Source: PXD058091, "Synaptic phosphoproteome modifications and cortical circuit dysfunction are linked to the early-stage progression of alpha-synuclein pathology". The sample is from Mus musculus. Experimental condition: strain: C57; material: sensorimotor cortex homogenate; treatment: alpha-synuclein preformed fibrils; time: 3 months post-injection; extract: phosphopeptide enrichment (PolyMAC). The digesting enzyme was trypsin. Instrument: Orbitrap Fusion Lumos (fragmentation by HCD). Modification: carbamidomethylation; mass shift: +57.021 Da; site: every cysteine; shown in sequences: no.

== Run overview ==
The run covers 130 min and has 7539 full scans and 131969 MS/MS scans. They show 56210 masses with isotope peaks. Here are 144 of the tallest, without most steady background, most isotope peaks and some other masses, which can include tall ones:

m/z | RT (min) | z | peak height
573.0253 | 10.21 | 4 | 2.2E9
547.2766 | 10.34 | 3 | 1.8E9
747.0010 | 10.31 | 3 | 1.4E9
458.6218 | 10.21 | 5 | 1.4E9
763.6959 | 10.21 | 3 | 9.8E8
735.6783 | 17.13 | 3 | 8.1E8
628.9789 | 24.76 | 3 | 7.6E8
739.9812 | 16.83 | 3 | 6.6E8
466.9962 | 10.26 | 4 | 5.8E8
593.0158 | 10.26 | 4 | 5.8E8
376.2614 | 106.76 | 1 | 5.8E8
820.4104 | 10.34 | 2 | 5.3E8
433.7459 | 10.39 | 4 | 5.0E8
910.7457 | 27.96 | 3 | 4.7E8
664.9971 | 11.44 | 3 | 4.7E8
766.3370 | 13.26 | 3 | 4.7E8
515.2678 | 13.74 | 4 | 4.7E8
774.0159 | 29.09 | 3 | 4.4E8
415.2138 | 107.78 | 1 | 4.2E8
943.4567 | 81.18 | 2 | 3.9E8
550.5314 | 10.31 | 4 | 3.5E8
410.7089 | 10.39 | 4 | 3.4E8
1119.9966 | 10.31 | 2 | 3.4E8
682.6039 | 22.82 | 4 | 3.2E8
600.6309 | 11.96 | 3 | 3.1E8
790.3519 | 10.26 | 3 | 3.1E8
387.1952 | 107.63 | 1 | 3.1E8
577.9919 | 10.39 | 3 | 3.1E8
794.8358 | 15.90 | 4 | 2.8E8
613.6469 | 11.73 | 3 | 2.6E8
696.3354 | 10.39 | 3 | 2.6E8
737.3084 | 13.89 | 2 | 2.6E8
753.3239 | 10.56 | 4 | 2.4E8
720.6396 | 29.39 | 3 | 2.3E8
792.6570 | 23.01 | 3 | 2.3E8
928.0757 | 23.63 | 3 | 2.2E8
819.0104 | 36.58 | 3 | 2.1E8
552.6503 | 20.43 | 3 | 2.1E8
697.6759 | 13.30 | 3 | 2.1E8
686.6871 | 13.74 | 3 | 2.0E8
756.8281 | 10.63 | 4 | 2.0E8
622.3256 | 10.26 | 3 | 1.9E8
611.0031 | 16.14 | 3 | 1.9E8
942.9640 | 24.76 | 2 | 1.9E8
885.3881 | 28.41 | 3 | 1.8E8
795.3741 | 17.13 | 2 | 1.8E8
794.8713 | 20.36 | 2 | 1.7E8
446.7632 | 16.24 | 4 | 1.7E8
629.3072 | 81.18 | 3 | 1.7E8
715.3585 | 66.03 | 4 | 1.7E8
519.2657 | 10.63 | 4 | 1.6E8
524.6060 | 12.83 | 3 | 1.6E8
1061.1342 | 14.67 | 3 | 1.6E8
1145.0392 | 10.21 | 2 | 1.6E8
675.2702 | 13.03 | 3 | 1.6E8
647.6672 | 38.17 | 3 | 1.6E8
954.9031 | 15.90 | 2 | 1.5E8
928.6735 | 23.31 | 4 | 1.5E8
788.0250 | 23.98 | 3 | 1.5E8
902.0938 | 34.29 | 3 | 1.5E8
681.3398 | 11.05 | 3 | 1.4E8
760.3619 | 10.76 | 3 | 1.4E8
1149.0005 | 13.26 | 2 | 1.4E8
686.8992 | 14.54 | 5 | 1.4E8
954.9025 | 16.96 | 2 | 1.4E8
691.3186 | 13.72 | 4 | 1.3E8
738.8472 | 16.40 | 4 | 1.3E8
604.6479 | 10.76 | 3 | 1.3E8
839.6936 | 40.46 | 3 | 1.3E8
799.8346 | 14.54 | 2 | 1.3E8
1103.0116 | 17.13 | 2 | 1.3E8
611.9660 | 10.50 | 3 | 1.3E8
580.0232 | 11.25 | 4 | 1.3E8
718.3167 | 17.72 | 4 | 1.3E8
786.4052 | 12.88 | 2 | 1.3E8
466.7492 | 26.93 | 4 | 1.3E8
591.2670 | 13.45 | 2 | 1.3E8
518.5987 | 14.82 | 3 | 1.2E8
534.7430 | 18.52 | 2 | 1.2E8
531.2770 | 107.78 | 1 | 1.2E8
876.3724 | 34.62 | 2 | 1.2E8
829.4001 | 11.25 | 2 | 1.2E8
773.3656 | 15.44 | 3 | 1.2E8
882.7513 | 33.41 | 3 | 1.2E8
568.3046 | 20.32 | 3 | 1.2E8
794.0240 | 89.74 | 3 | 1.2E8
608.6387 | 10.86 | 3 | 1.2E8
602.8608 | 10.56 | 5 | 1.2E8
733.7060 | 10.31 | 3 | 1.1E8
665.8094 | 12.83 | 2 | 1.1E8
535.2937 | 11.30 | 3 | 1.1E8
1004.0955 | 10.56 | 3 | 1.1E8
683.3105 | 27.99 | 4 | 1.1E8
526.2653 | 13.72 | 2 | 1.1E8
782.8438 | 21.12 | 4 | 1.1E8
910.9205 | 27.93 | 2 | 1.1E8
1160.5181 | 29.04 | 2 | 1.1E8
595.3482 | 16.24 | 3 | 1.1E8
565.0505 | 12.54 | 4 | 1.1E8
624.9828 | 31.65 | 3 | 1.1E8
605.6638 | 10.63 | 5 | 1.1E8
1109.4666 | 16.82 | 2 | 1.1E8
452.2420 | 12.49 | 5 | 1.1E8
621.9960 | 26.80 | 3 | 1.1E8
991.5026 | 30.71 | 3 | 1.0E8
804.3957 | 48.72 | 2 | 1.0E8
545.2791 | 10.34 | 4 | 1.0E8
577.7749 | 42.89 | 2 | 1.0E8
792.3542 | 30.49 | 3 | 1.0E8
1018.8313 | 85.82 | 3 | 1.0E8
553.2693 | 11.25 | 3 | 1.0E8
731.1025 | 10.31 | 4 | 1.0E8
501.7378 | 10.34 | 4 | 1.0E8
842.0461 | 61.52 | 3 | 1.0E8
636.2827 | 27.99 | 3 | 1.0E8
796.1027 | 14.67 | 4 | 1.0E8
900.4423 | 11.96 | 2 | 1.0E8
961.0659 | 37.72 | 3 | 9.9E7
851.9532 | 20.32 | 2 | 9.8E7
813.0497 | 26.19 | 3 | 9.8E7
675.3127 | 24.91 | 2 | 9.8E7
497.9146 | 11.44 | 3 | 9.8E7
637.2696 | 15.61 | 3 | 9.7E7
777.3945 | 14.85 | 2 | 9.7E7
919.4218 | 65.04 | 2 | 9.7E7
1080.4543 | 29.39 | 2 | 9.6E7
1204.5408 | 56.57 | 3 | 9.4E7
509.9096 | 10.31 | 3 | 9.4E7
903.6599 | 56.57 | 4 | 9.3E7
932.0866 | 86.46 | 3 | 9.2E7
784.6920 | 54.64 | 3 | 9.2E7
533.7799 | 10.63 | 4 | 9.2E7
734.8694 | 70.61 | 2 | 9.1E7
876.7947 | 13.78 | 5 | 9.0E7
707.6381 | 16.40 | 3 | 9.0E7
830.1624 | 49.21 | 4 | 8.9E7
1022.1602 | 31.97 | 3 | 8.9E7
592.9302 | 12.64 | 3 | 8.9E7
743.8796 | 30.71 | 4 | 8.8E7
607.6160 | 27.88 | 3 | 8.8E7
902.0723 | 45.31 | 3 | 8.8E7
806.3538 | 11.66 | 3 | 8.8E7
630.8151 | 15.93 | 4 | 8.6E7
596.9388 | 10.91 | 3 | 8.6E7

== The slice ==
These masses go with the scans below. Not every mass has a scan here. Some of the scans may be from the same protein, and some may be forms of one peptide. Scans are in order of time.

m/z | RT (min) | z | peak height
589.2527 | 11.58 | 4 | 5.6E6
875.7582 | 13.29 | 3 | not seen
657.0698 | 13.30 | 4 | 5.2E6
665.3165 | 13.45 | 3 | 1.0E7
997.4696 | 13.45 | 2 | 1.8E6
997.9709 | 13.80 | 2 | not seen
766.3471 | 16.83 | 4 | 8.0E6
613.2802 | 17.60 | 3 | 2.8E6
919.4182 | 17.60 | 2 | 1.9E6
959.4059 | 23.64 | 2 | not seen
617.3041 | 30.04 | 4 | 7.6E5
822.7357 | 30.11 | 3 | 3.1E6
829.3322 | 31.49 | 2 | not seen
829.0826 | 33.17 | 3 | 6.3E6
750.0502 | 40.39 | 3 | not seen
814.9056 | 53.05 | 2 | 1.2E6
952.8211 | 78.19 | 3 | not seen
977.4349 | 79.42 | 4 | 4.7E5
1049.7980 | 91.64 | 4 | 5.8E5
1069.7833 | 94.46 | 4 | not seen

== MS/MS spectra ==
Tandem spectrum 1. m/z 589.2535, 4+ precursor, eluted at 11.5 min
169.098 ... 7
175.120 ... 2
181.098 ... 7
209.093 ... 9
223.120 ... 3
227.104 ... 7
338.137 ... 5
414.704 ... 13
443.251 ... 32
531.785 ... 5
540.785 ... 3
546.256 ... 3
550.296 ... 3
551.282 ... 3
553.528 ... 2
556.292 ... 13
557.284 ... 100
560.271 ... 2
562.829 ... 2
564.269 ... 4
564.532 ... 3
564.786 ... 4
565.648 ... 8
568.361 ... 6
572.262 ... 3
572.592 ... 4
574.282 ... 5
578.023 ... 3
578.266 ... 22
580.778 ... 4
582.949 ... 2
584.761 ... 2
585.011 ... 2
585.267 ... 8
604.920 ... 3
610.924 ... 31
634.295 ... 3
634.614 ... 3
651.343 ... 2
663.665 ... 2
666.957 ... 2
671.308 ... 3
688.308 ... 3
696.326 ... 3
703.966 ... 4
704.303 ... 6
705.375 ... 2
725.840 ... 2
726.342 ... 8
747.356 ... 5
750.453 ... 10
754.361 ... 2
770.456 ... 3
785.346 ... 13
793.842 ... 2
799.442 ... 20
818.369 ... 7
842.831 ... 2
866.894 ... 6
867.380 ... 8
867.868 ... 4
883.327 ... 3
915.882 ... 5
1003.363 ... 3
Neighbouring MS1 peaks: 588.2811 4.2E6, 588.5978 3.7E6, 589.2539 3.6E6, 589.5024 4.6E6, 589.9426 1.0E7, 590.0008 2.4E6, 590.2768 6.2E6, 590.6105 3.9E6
Sequences that fit: {"EPEPAPPYHS[+79.9663]PEDSRDHADK": "90%"}
From: Potassium voltage-gated channel subfamily KQT member 2 (Kcnq2, Q9Z351)
Fragment assignments: 610.924 y15^3, 414.704 y7^2, 209.093 b2-H2O, 585.267 y5, 818.369 y14-H3PO4^2, 227.104 b2, 866.894 y15-H3PO4^2, 338.137 b3-H2O, 915.882 y15^2, 688.308 y12-H3PO4^2, 666.957 y17^3

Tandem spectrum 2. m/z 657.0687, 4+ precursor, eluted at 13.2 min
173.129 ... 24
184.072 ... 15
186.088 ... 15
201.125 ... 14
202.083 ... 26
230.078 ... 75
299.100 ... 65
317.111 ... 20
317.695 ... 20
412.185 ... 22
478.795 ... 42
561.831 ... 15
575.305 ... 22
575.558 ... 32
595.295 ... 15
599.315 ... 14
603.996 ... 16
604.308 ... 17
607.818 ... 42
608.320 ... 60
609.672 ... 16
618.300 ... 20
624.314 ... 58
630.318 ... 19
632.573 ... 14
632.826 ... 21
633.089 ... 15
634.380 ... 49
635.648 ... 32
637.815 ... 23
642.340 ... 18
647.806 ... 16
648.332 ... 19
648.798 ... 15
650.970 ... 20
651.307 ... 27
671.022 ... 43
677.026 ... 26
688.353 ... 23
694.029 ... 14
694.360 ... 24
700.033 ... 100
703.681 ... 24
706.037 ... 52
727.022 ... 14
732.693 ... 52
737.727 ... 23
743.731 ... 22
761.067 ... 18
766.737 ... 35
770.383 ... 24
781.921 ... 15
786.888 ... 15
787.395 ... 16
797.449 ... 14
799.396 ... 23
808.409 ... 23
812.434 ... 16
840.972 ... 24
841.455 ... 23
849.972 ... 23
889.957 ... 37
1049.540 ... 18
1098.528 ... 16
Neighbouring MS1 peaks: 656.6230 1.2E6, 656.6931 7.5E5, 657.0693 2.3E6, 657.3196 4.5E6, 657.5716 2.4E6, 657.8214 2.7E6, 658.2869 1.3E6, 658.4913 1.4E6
Sequences that fit: {"NDSLSSDQSESVRPS[+79.9663]PPKPHRPK": "85%"}
From: Regulating synaptic membrane exocytosis 1 (Rims1, F6VBV0)
Fragment assignments: 230.078 b2, 299.100 b3-H2O, 732.693 y19^3, 634.380 y5, 478.795 y8^2, 889.957 y15^2, 202.083 a2, 770.383 y20^3, 703.681 y18^3, 840.972 y15-H3PO4^2, 799.396 y21^3, 412.185 b4-H2O, 632.826 prec-H3PO4^4+i, 317.695 y5^2, 317.111 b3, 1049.540 y19-H3PO4^2, 1098.528 y19^2, 781.921 y13^2, 561.831 y10-H3PO4^2, 632.573 prec-H3PO4^4, 797.449 y14-H3PO4^2

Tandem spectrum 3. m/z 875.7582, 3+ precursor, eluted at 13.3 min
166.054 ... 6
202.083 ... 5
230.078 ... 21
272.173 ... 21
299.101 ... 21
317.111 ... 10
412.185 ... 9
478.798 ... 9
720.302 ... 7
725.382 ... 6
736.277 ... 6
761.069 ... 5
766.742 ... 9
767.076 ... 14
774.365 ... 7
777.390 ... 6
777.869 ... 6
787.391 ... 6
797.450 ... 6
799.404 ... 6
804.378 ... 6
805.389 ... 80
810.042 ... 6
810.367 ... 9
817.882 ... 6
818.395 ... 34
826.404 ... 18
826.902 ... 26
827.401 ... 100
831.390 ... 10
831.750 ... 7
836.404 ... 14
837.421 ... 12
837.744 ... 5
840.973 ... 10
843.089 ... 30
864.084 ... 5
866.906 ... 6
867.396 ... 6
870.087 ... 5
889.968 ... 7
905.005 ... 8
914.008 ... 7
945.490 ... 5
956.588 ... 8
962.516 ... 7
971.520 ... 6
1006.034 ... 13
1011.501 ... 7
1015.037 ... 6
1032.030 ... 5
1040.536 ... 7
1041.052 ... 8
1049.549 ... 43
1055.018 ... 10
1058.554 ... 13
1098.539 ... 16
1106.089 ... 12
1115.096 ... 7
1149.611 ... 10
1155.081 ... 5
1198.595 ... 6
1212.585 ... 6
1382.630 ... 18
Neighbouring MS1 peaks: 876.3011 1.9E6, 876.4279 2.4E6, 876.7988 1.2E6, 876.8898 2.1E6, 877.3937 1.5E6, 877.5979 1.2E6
Same neutral mass as scan 2, at another charge and at about the same time. Recurring here: that scan's b2, b3, y8^2, y15^2, y19^2 and y21^3.
Sequences that fit: {"NDSLSSDQSESVRPS[+79.9663]PPKPHRPK": "70%", "NDSLSSDQSES[+79.9663]VRPSPPKPHRPK": "10%", "NDSLSSDQS[+79.9663]ESVRPSPPKPHRPK": "5%"}
These differ only in where the modification sits.
From: Regulating synaptic membrane exocytosis 1 (Rims1, F6VBV0)
Fragment assignments (best match): 1049.549 y19-H3PO4^2, 843.089 prec-H3PO4^3, 299.101 b3-H2O, 230.078 b2, 1098.539 y19^2, 1006.034 y18-H3PO4^2, 1106.089 y20-H3PO4^2, 1149.611 y21-H3PO4^2, 317.111 b3, 1055.018 y18^2, 840.973 y15-H3PO4^2, 478.798 y8^2, 412.185 b4-H2O, 905.005 y16-H3PO4^2, 956.588 y8, 962.516 y17-H3PO4^2, 889.968 y15^2, 1011.501 y17^2, 799.404 y21^3, 1198.595 y21^2, 797.450 y14-H3PO4^2, 1155.081 y20^2, 837.744 y22^3, 870.087 prec-NH3^3, 202.083 a2, 945.490 y16-NH3^2

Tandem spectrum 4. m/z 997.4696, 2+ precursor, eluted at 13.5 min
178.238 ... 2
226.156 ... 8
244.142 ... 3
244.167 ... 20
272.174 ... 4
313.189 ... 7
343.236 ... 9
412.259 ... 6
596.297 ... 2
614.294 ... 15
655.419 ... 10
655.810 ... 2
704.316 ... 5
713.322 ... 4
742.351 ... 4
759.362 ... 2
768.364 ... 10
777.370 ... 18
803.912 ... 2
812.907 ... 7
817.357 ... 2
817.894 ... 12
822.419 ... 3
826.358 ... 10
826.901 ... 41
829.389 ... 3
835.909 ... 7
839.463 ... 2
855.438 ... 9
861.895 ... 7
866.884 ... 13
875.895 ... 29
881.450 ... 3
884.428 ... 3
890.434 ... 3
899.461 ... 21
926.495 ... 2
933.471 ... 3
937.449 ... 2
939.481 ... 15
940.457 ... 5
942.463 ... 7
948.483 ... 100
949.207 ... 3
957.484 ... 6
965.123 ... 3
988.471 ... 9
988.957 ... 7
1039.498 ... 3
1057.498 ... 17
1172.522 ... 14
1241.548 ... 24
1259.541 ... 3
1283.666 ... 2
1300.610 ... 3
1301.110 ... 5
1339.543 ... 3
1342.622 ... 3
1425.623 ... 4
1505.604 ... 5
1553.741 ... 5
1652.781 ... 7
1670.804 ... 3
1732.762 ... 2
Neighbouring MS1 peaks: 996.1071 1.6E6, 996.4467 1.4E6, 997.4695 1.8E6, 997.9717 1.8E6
Sequences that fit: {"RSPSADQSLDDS[+79.9663]PSKVPK": "99%"}
From: Potassium voltage-gated channel subfamily KQT member 2 (Kcnq2, Q9Z351)
Fragment assignments: 948.483 prec-H3PO4^2, 826.901 b16-H3PO4^2, 875.895 b16^2, 1241.548 b12-H3PO4, 244.167 y2, 777.370 b15-H3PO4^2, 1057.498 b10, 614.294 b6, 1172.522 b11, 866.884 b16-H2O^2, 826.358 b15^2, 655.419 y6, 988.471 prec-H2O^2, 343.236 y3, 226.156 y2-H2O, 313.189 PSK internal, 942.463 b9, 988.957 prec-NH3^2, 412.259 PSKV internal, 1505.604 b14-H2O, 1553.741 b15-H3PO4, 742.351 b7, 713.322 b14-H3PO4^2, 1425.623 b14-H3PO4, 829.389 b8, 1039.498 b10-H2O, 244.142 b2, 822.419 y7, 817.357 b15-H2O^2, 1732.762 b16-H2O, 839.463 y8-H3PO4, 937.449 y8

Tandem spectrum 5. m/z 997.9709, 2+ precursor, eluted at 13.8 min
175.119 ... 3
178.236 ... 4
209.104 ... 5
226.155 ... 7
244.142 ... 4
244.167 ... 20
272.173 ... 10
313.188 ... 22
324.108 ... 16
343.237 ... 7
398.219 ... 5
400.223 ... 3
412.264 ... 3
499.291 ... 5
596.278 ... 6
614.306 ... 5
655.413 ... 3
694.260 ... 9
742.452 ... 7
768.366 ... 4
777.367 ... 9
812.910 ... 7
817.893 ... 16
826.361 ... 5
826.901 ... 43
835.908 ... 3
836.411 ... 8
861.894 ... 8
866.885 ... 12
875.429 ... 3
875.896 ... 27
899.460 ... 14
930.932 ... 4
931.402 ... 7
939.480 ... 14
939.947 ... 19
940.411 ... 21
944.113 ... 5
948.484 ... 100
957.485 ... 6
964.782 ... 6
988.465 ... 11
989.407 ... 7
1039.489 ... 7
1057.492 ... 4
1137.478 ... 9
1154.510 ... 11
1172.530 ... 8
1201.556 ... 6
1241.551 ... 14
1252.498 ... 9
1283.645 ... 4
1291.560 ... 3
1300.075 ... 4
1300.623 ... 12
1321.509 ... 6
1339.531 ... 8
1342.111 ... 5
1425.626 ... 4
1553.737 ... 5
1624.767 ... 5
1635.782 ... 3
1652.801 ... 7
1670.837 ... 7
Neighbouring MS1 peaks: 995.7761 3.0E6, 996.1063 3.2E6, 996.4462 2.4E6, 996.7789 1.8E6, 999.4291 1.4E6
Sequences that fit: {"RS[+79.9663]PSADQSLDDSPSKVPK with an M+1 precursor": "98%"}
From: Potassium voltage-gated channel subfamily KQT member 2 (Kcnq2, Q9Z351)
Fragment assignments: 948.484 prec-H3PO4^2, 826.901 b16-H3PO4^2, 875.896 b16^2, 313.188 PSK internal, 244.167 y2, 324.108 b2, 1241.551 b12-H3PO4, 866.885 b16-H2O^2, 1154.510 b11-H3PO4, 988.465 prec-H2O^2, 777.367 b15-H3PO4^2, 694.260 b6, 1252.498 b11, 1137.478 b10, 1339.531 b12, 343.237 y3, 742.452 y7, 1039.489 b10-H3PO4, 1652.801 b16-H3PO4, 226.155 y2-H2O, 1670.837 y16, 596.278 b6-H3PO4, 1321.509 b12-H2O, 1553.737 b15-H3PO4, 826.361 b15^2, 1283.645 y12-NH3, 1425.626 b14-H3PO4, 655.413 y6, 400.223 SPSK internal, 875.429 b17-H3PO4^2

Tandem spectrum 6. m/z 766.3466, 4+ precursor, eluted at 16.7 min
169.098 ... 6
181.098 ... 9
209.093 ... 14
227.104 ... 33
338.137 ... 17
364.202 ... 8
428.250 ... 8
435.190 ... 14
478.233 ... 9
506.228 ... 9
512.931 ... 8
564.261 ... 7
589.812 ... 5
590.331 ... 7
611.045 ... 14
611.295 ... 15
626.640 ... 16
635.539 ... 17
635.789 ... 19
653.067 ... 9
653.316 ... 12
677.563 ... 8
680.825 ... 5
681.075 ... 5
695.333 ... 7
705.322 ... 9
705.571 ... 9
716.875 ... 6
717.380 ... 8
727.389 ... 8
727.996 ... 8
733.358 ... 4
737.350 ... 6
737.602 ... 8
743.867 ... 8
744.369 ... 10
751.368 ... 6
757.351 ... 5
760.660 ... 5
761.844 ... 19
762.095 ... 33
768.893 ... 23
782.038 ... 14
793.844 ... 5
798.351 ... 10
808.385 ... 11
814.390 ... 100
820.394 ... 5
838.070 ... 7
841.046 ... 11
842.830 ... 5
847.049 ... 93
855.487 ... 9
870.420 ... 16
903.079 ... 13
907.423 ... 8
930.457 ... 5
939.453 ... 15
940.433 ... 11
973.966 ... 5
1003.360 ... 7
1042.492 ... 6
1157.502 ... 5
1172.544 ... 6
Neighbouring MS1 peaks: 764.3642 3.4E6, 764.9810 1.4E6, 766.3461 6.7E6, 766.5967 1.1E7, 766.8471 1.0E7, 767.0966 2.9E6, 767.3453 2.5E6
Relative to scan 1, this peptide measures about 708.37 Da heavier. The peaks in common include scan 1's b2. Moved by the same mass, divided by the ion's charge: scan 1's y7^2 to 768.893 (y13^2 here), y15^3 to 847.049 (y21^3 here), y17^3 to 903.079 (y23^3 here).
Sequences that fit: {"EPEPAPPYHS[+79.9663]PEDSRDHADKHGCIIK": "90%"}
From: Potassium voltage-gated channel subfamily KQT member 2 (Kcnq2, Q9Z351)
Fragment assignments: 847.049 y21^3, 227.104 b2, 762.095 prec-NH3^4, 768.893 y13^2, 761.844 prec-H2O^4, 338.137 b3-H2O, 626.640 y16^3, 939.453 y16^2, 209.093 b2-H2O, 435.190 b4-H2O, 903.079 y23^3, 506.228 b5-H2O, 855.487 y7, 364.202 y6^2, 512.931 y13^3, 428.250 y7^2, 727.389 y6, 677.563 y23^4, 727.996 y18^3, 590.331 y5, 1172.544 y20-H3PO4^2, 169.098 PA internal, 1042.492 y18-H3PO4^2, 973.966 y17-H3PO4^2, 589.812 y10^2, 930.457 y16-H2O^2

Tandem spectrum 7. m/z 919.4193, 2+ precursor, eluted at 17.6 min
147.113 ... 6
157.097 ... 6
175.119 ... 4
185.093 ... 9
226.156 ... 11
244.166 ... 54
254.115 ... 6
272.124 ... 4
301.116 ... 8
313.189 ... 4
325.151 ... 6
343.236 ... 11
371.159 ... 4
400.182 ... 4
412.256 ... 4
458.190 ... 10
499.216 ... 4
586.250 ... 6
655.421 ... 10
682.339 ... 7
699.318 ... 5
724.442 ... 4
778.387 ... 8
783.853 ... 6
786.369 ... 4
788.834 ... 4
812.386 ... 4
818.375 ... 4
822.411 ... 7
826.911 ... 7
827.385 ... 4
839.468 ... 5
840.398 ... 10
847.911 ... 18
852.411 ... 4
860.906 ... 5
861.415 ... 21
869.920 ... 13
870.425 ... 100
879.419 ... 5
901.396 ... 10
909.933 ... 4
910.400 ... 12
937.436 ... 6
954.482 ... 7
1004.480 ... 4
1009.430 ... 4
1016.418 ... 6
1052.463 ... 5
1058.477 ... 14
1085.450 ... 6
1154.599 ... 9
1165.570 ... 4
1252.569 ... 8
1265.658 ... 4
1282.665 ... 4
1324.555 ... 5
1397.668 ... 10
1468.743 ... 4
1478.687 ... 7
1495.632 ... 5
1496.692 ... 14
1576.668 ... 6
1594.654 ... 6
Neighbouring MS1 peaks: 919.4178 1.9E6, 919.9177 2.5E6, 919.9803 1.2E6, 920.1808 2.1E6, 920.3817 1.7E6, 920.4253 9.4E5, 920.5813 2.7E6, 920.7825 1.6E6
Compared with scan 4, this peptide measures about 156.10 Da lighter. Shared peaks include scan 4's y2, y3, y6, y7 and y8. Shifted by that mass: that scan's b6 to 458.190 (b5 here), b7 to 586.250 (b6 here), b9 to 786.369 (b8 here), b10 to 901.396 (b9 here), b11 to 1016.418 (b10 here).
Sequences that fit: {"SPSADQSLDDS[+79.9663]PSKVPK": "95%"}
From: Potassium voltage-gated channel subfamily KQT member 2 (Kcnq2, Q9Z351)
Fragment assignments: 870.425 prec-H3PO4^2, 244.166 y2, 1496.692 b15-H3PO4, 910.400 prec-H2O^2, 343.236 y3, 226.156 y2-H2O, 901.396 b9, 458.190 b5, 655.421 y6, 1397.668 y13-H3PO4, 185.093 b2, 1154.599 y11-H3PO4, 778.387 y15-H3PO4^2, 1252.569 y11, 826.911 y16-H3PO4^2, 954.482 y9-H3PO4, 822.411 y7, 325.151 b4-H2O, 1594.654 b15, 254.115 b3-H2O, 1085.450 b11-H3PO4, 157.097 a2, 1016.418 b10, 1576.668 b15-H2O, 937.436 y8, 147.113 y1, 783.853 y14^2, 586.250 b6, 839.468 y8-H3PO4, 699.318 b14-H3PO4^2, 1052.463 y9, 1165.570 y10, 412.256 PSKV internal, 313.189 PSK internal, 272.124 b3, 788.834 b15-H2O^2, 1282.665 y12-H3PO4, 818.375 y15-H2O^2, 786.369 b8, 827.385 y15^2, 724.442 y7-H3PO4, 1468.743 y14-H3PO4, 371.159 PSAD internal, 499.216 PSADQ internal

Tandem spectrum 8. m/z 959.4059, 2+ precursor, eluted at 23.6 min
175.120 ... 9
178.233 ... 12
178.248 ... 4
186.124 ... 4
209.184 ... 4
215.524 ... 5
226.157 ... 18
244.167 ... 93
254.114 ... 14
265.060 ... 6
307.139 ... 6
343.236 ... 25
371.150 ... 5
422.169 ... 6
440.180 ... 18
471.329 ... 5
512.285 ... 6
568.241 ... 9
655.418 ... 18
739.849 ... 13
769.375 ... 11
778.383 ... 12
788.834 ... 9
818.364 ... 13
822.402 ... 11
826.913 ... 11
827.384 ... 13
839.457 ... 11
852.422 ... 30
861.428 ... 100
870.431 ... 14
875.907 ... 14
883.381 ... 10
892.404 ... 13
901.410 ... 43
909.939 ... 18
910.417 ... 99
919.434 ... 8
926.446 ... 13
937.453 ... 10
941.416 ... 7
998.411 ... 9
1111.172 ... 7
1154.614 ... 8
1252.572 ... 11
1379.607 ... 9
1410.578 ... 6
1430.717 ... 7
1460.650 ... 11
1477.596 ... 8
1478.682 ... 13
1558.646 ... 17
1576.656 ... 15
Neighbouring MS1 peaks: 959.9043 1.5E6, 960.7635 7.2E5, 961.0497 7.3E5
Compared with scan 7, the neutral mass is about 79.97 Da heavier. Recurring here: scan 7's y2, y3, y6, y7, y8, y11 and y15^2. Moved by the same mass: that scan's b2 to 265.060.
Sequences that fit: {"S[+79.9663]PSADQSLDDS[+79.9663]PSKVPK": "98%"}
From: Potassium voltage-gated channel subfamily KQT member 2 (Kcnq2, Q9Z351)
Fragment assignments: 910.417 prec-H3PO4^2, 244.167 y2, 343.236 y3, 440.180 b5-H3PO4, 655.418 y6, 226.157 y2-H2O, 1576.656 b15-H3PO4, 875.907 y16^2, 254.114 b3-H3PO4, 818.364 y15-H2O^2, 827.384 y15^2, 778.383 y15-H3PO4^2, 1252.572 y11, 826.913 y16-H3PO4^2, 822.402 y7, 839.457 y8-H3PO4, 883.381 b9-H3PO4, 937.453 y8, 788.834 b15-H3PO4^2, 568.241 b6-H3PO4, 998.411 b10-H3PO4, 1154.614 y11-H3PO4, 919.434 y8-H2O, 1477.596 b14-H3PO4, 265.060 b2, 471.329 y4

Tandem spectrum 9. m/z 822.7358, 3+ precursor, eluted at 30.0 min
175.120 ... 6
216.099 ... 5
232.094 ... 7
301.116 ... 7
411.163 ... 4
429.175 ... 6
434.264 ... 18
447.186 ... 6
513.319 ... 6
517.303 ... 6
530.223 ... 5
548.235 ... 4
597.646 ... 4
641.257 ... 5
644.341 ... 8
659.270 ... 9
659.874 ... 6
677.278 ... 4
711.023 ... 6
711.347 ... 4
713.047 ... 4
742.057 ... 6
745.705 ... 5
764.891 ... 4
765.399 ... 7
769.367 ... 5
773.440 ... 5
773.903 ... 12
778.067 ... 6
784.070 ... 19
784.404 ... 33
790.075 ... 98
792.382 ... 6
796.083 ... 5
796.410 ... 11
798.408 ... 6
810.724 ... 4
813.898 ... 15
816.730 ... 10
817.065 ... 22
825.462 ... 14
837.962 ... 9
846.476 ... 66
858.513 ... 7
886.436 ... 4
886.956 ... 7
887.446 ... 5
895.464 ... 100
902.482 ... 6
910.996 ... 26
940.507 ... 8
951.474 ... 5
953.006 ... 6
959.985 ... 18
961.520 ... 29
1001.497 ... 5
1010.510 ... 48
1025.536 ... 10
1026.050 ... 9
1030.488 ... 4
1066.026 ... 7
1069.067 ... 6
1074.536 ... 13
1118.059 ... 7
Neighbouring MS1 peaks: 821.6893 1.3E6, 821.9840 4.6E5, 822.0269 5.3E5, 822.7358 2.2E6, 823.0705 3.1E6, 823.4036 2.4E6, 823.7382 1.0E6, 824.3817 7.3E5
Sequences that fit: {"SGSSQTEPYLERPS[+79.9663]PTRPLQR": "98%"}
From: DENN domain-containing protein 4B (Dennd4b, Q3U1Y4)
Fragment assignments: 895.464 y14^2, 790.075 prec-H3PO4^3, 846.476 y14-H3PO4^2, 1010.510 y16^2, 961.520 y16-H3PO4^2, 910.996 y15-H3PO4^2, 817.065 prec-NH3^3, 959.985 y15^2, 434.264 y7^2, 1074.536 y17^2, 816.730 prec-H2O^3, 659.270 b7-H2O, 644.341 y10^2, 765.399 y12^2, 886.956 y14-NH3^2, 301.116 b4-H2O, 1066.026 y17-NH3^2, 232.094 b3, 1118.059 y18^2, 429.175 b5-H2O, 1069.067 y18-H3PO4^2, 517.303 y9-H3PO4^2, 513.319 y4, 175.120 y1, 447.186 b5, 659.874 y11-H3PO4^2, 745.705 y18^3, 216.099 SQ internal, 1001.497 y16-H2O^2, 951.474 y15-NH3^2, 530.223 b6-H2O, 548.235 b6, 677.278 b7

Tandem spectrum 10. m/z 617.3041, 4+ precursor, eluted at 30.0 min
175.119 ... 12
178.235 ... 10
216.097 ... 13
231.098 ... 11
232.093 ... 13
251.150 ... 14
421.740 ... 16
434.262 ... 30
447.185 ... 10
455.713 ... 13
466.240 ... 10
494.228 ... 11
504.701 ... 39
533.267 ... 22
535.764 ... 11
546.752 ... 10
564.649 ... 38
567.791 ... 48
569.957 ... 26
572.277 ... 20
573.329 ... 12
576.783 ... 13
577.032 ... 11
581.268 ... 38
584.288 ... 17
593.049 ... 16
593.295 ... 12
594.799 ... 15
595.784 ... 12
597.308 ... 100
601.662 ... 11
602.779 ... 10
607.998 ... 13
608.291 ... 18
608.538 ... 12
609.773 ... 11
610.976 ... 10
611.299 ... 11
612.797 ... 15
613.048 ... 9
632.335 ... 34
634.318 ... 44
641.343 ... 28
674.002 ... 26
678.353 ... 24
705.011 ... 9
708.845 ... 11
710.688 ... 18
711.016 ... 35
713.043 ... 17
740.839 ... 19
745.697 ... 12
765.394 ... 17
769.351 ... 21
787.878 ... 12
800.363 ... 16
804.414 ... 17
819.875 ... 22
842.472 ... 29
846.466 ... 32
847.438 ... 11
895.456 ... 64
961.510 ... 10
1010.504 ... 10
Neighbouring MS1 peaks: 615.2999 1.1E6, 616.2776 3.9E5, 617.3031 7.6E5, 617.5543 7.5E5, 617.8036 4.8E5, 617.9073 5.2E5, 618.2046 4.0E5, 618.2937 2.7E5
Same neutral mass as scan 9, at another charge and at about the same time. The peaks in common include that scan's b3, b5, y1, y7^2, y12^2, y14^2, y16^2 and y18^3.
Sequences that fit: {"SGSSQTEPYLERPS[+79.9663]PTRPLQR": "90%"}
From: DENN domain-containing protein 4B (Dennd4b, Q3U1Y4)
Fragment assignments: 597.308 y14^3, 895.456 y14^2, 846.466 y14-H3PO4^2, 434.262 y7^2, 674.002 y16^3, 765.394 y12^2, 612.797 prec-H2O^4, 232.093 b3, 745.697 y18^3, 175.119 y1, 961.510 y16-H3PO4^2, 447.185 b5, 1010.504 y16^2, 613.048 prec-NH3^4

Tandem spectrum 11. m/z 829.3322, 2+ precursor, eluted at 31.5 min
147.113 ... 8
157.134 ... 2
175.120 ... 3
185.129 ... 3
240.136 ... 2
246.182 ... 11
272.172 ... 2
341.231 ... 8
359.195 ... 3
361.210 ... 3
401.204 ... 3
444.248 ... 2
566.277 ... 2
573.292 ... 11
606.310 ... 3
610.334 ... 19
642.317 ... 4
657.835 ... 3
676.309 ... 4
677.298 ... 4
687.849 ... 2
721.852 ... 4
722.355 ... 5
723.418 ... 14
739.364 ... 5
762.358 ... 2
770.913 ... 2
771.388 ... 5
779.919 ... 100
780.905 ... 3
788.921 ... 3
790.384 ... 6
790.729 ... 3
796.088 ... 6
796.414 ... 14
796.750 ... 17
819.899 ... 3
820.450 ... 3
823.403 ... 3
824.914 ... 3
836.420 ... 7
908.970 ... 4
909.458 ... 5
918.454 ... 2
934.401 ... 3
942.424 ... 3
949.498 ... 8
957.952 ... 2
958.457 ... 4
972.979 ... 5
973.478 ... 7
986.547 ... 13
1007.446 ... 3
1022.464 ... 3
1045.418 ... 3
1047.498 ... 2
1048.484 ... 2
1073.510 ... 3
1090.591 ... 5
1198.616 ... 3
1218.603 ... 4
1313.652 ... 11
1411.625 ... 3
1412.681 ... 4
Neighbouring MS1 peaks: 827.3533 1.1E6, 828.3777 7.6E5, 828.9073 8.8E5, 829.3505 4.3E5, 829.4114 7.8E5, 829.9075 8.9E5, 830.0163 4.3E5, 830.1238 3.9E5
Sequences that fit: no reliable match

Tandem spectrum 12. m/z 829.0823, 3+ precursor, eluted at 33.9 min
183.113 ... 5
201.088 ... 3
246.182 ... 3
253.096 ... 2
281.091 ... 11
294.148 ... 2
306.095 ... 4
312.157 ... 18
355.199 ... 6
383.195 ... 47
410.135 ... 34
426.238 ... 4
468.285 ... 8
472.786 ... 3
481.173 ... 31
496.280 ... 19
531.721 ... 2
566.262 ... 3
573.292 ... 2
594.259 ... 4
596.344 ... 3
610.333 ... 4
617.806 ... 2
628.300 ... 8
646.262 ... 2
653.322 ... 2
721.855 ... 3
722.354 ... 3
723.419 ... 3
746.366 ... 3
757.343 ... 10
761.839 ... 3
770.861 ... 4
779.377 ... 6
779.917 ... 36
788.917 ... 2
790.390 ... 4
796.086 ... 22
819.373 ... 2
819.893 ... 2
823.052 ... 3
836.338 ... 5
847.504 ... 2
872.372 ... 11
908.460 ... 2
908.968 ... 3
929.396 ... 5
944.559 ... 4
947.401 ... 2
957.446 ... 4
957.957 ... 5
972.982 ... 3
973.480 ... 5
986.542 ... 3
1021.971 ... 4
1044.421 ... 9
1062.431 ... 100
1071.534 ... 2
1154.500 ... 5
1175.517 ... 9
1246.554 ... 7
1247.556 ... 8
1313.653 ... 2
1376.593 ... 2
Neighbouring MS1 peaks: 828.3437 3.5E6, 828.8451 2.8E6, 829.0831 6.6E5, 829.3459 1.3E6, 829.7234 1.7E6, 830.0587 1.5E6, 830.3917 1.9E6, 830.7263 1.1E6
Sequences that fit: {"TGIRTDSREDEIS[+79.9663]PPPPNPVVK with an M+1 precursor": "35%"}
From: cAMP-dependent protein kinase type I-alpha regulatory subunit (Prkar1a, Q9DBC7), if the peptide is right
Fragment assignments: 796.086 prec-H3PO4^3, 973.480 b18-H3PO4^2+i, 1021.971 b18^2, 944.559 y9, 972.982 b18-H3PO4^2, 246.182 y2, 761.839 b13-H2O^2, 566.262 b10^2, 722.354 b13-H3PO4^2+i, 721.855 b13-H3PO4^2, 823.052 prec-NH3^3, 472.786 y9^2, 819.373 b14^2, 847.504 y8

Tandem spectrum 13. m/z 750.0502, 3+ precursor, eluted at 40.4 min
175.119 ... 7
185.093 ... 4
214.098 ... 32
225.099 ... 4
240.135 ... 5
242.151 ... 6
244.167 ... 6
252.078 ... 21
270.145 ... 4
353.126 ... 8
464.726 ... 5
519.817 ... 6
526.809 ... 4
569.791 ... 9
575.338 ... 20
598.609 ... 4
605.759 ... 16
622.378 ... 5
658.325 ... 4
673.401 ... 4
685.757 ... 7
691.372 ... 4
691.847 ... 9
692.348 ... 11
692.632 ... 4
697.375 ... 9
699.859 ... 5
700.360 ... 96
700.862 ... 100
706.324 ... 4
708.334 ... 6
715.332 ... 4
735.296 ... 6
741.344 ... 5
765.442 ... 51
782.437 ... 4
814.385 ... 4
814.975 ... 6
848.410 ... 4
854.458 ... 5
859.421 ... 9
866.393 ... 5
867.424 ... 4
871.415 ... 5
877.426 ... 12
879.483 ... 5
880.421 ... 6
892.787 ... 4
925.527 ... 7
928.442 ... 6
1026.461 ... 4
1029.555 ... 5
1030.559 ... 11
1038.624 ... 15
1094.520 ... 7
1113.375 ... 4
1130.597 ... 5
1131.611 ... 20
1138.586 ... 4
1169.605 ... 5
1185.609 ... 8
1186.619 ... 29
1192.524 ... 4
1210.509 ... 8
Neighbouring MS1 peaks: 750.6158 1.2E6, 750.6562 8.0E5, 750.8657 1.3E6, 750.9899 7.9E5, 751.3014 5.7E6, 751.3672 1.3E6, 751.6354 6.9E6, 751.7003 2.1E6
Sequences that fit: {"KKPSLELELPSS[+79.9663]PDSTGGTPK": "80%"}
From: Teashirt homolog 3 (Tshz3, Q8CGV9), if the peptide is right
Fragment assignments: 605.759 y12^2, 1038.624 b9, 859.421 y9, 1210.509 y12, 928.442 y10-H3PO4, 519.817 b9^2, 244.167 y2, 464.726 y10-H3PO4^2

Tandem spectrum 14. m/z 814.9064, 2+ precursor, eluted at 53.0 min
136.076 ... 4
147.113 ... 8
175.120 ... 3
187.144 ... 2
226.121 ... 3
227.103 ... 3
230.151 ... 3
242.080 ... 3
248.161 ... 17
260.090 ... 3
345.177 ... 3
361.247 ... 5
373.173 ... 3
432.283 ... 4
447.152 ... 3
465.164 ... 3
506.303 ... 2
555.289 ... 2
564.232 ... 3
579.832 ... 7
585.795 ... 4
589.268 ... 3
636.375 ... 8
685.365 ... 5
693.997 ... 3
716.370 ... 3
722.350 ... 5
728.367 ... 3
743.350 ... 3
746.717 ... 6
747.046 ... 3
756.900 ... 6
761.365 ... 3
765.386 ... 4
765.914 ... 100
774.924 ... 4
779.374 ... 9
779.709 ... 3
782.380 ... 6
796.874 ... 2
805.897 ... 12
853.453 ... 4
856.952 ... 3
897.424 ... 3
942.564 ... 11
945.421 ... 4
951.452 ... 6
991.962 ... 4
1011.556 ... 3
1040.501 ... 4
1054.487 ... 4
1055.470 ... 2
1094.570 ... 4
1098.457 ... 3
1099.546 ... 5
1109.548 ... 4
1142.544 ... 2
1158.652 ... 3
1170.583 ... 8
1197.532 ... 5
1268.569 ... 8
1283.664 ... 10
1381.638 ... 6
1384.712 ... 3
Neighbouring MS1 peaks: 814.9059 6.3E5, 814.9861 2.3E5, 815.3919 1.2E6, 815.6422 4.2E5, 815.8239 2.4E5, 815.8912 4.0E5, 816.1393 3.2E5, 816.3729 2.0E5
Sequences that fit: {"GSDLFS[+79.9663]PKDAVAITK": "99%"}
From: Vacuolar protein sorting-associated protein 45 (Vps45, P97390)
Fragment assignments: 765.914 prec-H3PO4^2, 248.161 y2, 805.897 prec-H2O^2, 942.564 y9, 1283.664 b13-H3PO4, 636.375 y12-H3PO4^2, 147.113 y1, 1268.569 b12, 1170.583 b12-H3PO4, 579.832 y11-H3PO4^2, 1381.638 b13, 361.247 y3, 685.365 y12^2, 1197.532 b11, 1099.546 b11-H3PO4, 432.283 y4, 585.795 b12-H3PO4^2, 1109.548 y10, 1158.652 y11-H3PO4, 589.268 b6-H3PO4, 230.151 y2-H2O, 345.177 a4, 1098.457 b10, 260.090 b3, 373.173 b4, 242.080 b3-H2O, 1384.712 b14-H3PO4, 506.303 y10-H3PO4^2, 555.289 y10^2

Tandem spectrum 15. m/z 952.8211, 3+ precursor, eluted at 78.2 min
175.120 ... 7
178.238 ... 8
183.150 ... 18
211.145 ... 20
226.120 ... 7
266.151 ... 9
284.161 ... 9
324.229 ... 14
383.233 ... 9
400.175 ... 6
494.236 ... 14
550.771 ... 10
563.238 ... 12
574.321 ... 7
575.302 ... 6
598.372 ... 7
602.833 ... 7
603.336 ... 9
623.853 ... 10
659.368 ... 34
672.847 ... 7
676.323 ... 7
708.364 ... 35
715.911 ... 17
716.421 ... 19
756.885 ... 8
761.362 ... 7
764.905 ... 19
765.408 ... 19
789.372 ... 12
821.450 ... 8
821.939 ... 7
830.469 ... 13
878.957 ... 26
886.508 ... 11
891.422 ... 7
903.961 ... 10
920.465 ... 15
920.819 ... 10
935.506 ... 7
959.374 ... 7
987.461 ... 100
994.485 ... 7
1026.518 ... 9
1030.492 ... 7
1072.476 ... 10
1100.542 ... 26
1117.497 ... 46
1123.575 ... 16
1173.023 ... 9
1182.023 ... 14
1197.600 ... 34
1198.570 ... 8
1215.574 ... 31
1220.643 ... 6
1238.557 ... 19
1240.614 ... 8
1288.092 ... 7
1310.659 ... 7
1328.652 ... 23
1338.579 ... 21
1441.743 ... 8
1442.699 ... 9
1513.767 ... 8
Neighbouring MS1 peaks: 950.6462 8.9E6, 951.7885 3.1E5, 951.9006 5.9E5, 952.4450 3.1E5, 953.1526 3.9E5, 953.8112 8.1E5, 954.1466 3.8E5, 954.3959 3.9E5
Sequences that fit: {"IPLIKS[+79.9663]HNDFVAILDLPEGEHQYK": "99%"}
From: 5'-AMP-activated protein kinase subunit beta-2 (Prkab2, Q6PAM0)
Fragment assignments: 987.461 y8, 708.364 b12^2, 659.368 b12-H3PO4^2, 1215.574 y10, 878.957 b15^2, 1100.542 y9, 1328.652 y11, 211.145 b2, 765.408 b13^2+i, 764.905 b13^2, 183.150 a2, 715.911 b13-H3PO4^2, 494.236 y8^2, 324.229 b3, 886.508 b16-H3PO4^2, 623.853 b11-H3PO4^2, 550.771 y9^2, 821.450 b14^2, 1441.743 y12, 756.885 y13^2, 1310.659 y11-H2O, 935.506 b16^2, 672.847 b11^2, 994.485 y17^2, 761.362 y6, 574.321 b10-H3PO4^2, 575.302 y4

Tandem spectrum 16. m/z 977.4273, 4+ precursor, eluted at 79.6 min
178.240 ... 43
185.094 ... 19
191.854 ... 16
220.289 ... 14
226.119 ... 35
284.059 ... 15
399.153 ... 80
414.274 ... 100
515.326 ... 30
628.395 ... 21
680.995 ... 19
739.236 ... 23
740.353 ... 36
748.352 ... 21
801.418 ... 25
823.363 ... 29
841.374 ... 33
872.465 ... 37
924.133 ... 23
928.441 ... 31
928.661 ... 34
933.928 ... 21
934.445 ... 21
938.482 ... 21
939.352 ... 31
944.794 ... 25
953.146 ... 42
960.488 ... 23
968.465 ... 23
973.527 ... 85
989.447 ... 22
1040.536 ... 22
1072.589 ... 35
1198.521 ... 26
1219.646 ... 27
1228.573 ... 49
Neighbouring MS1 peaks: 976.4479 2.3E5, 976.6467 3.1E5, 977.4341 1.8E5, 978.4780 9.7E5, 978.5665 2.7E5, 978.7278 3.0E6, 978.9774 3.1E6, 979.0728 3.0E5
Sequences that fit: {"QNS[+79.9663]EEASLPGEDIVEDNKSCN[+0.9840]CEFVTEDLTPGLK with an M+1 precursor": "40%", "QNS[+79.9663]EEASLPGEDIVEDN[+0.9840]KSCNCEFVTEDLTPGLK with an M+1 precursor": "35%", "QNS[+79.9663]EEASLPGEDIVEDNKSCNCEFVTEDLTPGLK with an M+2 precursor": "5%", "QNSEEAS[+79.9663]LPGEDIVEDNKSCNCEFVTEDLTPGLK with an M+2 precursor": "5%"}
From: Potassium voltage-gated channel subfamily KQT member 2 (Kcnq2, Q9Z351)
Fragment assignments (best match): 414.274 y4, 973.527 y9, 399.153 PGED internal, 1228.573 y21^2, 872.465 y8, 1072.589 y10, 841.374 b8-H3PO4, 939.352 b8, 515.326 y5, 1219.646 y11, 739.236 b6, 628.395 y6

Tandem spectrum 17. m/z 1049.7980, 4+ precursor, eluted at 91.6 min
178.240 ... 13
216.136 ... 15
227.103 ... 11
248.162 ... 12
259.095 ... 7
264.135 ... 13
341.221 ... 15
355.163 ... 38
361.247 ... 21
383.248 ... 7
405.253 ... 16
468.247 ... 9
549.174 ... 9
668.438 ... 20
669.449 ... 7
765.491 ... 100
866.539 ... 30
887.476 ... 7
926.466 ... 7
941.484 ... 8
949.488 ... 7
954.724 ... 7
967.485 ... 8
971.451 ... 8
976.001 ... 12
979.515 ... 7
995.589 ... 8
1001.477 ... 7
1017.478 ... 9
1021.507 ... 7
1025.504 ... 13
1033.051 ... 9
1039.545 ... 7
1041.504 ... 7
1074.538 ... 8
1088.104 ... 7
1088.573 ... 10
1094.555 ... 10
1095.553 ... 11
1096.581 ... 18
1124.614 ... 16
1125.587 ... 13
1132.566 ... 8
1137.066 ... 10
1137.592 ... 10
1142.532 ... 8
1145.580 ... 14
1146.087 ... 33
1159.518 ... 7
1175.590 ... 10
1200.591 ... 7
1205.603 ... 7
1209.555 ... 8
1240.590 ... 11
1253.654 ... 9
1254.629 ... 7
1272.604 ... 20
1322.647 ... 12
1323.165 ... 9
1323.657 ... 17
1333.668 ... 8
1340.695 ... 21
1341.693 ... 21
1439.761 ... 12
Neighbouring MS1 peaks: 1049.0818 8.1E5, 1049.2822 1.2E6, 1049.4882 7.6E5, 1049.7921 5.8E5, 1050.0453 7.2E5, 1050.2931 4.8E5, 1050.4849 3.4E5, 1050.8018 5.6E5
Sequences that fit: {"SQS[+79.9663]PSPPPLPEDLEKAPVVLQPEQIVSEEETPPPLLTK": "50%", "SQSPS[+79.9663]PPPLPEDLEKAPVVLQPEQIVSEEETPPPLLTK": "30%", "S[+79.9663]QSPSPPPLPEDLEKAPVVLQPEQIVSEEETPPPLLTK": "10%"}
These differ only in where the modification sits.
From: Apoptotic chromatin condensation inducer in the nucleus (Acin1, Q9JIX8)
Fragment assignments (best match): 765.491 y7, 355.163 QPE internal, 1146.087 b21^2+i, 866.539 y8, 1341.693 y12+i, 361.247 y3, 1340.695 y12, 668.438 y6, 1096.581 b21-H3PO4^2, 1323.657 y12-NH3, 405.253 PPPL internal, 1124.614 y10, 341.221 VLQ internal, 1145.580 b21^2, 1439.761 y13, 1322.647 b24^2, 248.162 y2, 227.103 PE internal, 1137.066 b21-NH3^2, 549.174 b5-H2O, 1253.654 y11, 468.247 LQPE internal, 995.589 y9, 383.248 y7^2, 259.095 EE internal

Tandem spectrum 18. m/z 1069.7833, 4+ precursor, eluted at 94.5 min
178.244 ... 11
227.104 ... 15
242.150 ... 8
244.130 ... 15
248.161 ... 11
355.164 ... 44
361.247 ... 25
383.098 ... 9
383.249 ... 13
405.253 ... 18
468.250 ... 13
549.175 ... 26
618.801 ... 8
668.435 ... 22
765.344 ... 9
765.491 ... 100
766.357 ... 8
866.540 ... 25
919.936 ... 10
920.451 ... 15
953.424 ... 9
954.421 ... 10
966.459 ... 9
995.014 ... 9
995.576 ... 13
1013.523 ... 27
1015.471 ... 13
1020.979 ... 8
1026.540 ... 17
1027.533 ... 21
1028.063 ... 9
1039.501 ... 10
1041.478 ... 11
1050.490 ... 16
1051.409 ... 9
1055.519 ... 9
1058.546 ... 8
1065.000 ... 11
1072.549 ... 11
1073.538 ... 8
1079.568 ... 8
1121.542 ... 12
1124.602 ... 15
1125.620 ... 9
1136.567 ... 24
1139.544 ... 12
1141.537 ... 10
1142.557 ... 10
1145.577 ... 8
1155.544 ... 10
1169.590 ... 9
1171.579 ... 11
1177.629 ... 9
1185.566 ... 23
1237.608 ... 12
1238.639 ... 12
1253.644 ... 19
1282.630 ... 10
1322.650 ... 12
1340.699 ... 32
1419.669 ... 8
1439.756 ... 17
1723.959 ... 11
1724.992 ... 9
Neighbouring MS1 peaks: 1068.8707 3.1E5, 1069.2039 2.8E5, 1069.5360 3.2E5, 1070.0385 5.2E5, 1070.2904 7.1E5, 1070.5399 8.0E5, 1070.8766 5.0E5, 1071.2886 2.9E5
Sequences that fit: {"SQS[+79.9663]PS[+79.9663]PPPLPEDLEKAPVVLQPEQIVSEEETPPPLLTK": "60%", "S[+79.9663]QSPS[+79.9663]PPPLPEDLEKAPVVLQPEQIVSEEETPPPLLTK": "25%"}
These differ only in where the modification sits.
From: Apoptotic chromatin condensation inducer in the nucleus (Acin1, Q9JIX8)
Fragment assignments (best match): 765.491 y7, 355.164 QPE internal, 1340.699 y12, 549.175 b5-H3PO4, 361.247 y3, 866.540 y8, 1136.567 b21-H3PO4^2, 1185.566 b21^2, 668.435 y6, 1253.644 y11, 405.253 PPPL internal, 1439.756 y13, 227.104 PE internal, 1124.602 y10, 995.576 y9, 383.249 y7^2, 468.250 LQPE internal, 1121.542 b20^2, 248.161 y2, 1065.000 b19^2, 1072.549 b20-H3PO4^2, 954.421 b9-H3PO4+i, 383.098 b3, 953.424 b9-H3PO4, 966.459 b18-H3PO4^2, 1051.409 b9, 242.150 LQ internal

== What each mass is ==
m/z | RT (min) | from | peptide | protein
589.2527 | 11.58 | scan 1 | EPEPAPPYHS[+79.9663]PEDSRDHADK | Kcnq2
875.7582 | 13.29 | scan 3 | NDSLSSDQSESVRPS[+79.9663]PPKPHRPK (site uncertain) | Rims1
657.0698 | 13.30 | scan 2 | NDSLSSDQSESVRPS[+79.9663]PPKPHRPK | Rims1
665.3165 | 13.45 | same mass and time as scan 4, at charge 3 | RSPSADQSLDDS[+79.9663]PSKVPK | Kcnq2
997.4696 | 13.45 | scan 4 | RSPSADQSLDDS[+79.9663]PSKVPK | Kcnq2
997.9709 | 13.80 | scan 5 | RS[+79.9663]PSADQSLDDSPSKVPK with an M+1 precursor | Kcnq2
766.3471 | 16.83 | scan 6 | EPEPAPPYHS[+79.9663]PEDSRDHADKHGCIIK | Kcnq2
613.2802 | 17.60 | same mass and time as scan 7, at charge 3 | SPSADQSLDDS[+79.9663]PSKVPK | Kcnq2
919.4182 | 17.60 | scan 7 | SPSADQSLDDS[+79.9663]PSKVPK | Kcnq2
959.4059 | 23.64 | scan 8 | S[+79.9663]PSADQSLDDS[+79.9663]PSKVPK | Kcnq2
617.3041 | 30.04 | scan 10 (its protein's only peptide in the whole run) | SGSSQTEPYLERPS[+79.9663]PTRPLQR | Dennd4b (rests on one peptide)
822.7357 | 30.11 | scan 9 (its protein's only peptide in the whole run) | SGSSQTEPYLERPS[+79.9663]PTRPLQR | Dennd4b (rests on one peptide)
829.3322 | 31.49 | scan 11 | unassigned | -
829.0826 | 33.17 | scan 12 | TGIRTDSREDEIS[+79.9663]PPPPNPVVK with an M+1 precursor (only a guess) | Prkar1a, if the peptide is right
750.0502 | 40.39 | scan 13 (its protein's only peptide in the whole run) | KKPSLELELPSS[+79.9663]PDSTGGTPK (uncertain) | Tshz3, if the peptide is right (rests on one peptide)
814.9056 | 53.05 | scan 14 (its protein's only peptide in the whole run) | GSDLFS[+79.9663]PKDAVAITK | Vps45 (rests on one peptide)
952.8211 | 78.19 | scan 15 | IPLIKS[+79.9663]HNDFVAILDLPEGEHQYK | Prkab2
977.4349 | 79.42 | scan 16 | QNS[+79.9663]EEASLPGEDIVEDNKSCN[+0.9840]CEFVTEDLTPGLK with an M+1 precursor (modification uncertain) | Kcnq2
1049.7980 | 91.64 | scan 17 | SQS[+79.9663]PSPPPLPEDLEKAPVVLQPEQIVSEEETPPPLLTK (site uncertain) | Acin1
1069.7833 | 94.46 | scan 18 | SQS[+79.9663]PS[+79.9663]PPPLPEDLEKAPVVLQPEQIVSEEETPPPLLTK (site uncertain) | Acin1

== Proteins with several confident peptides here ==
- Scans 1, 4, 5, 6, 7, 8 and 16: 5 peptides of Potassium voltage-gated channel subfamily KQT member 2 (Kcnq2, Q9Z351). These scans cover residues 437-454, 477-510 and 672-697 of its 759 residues.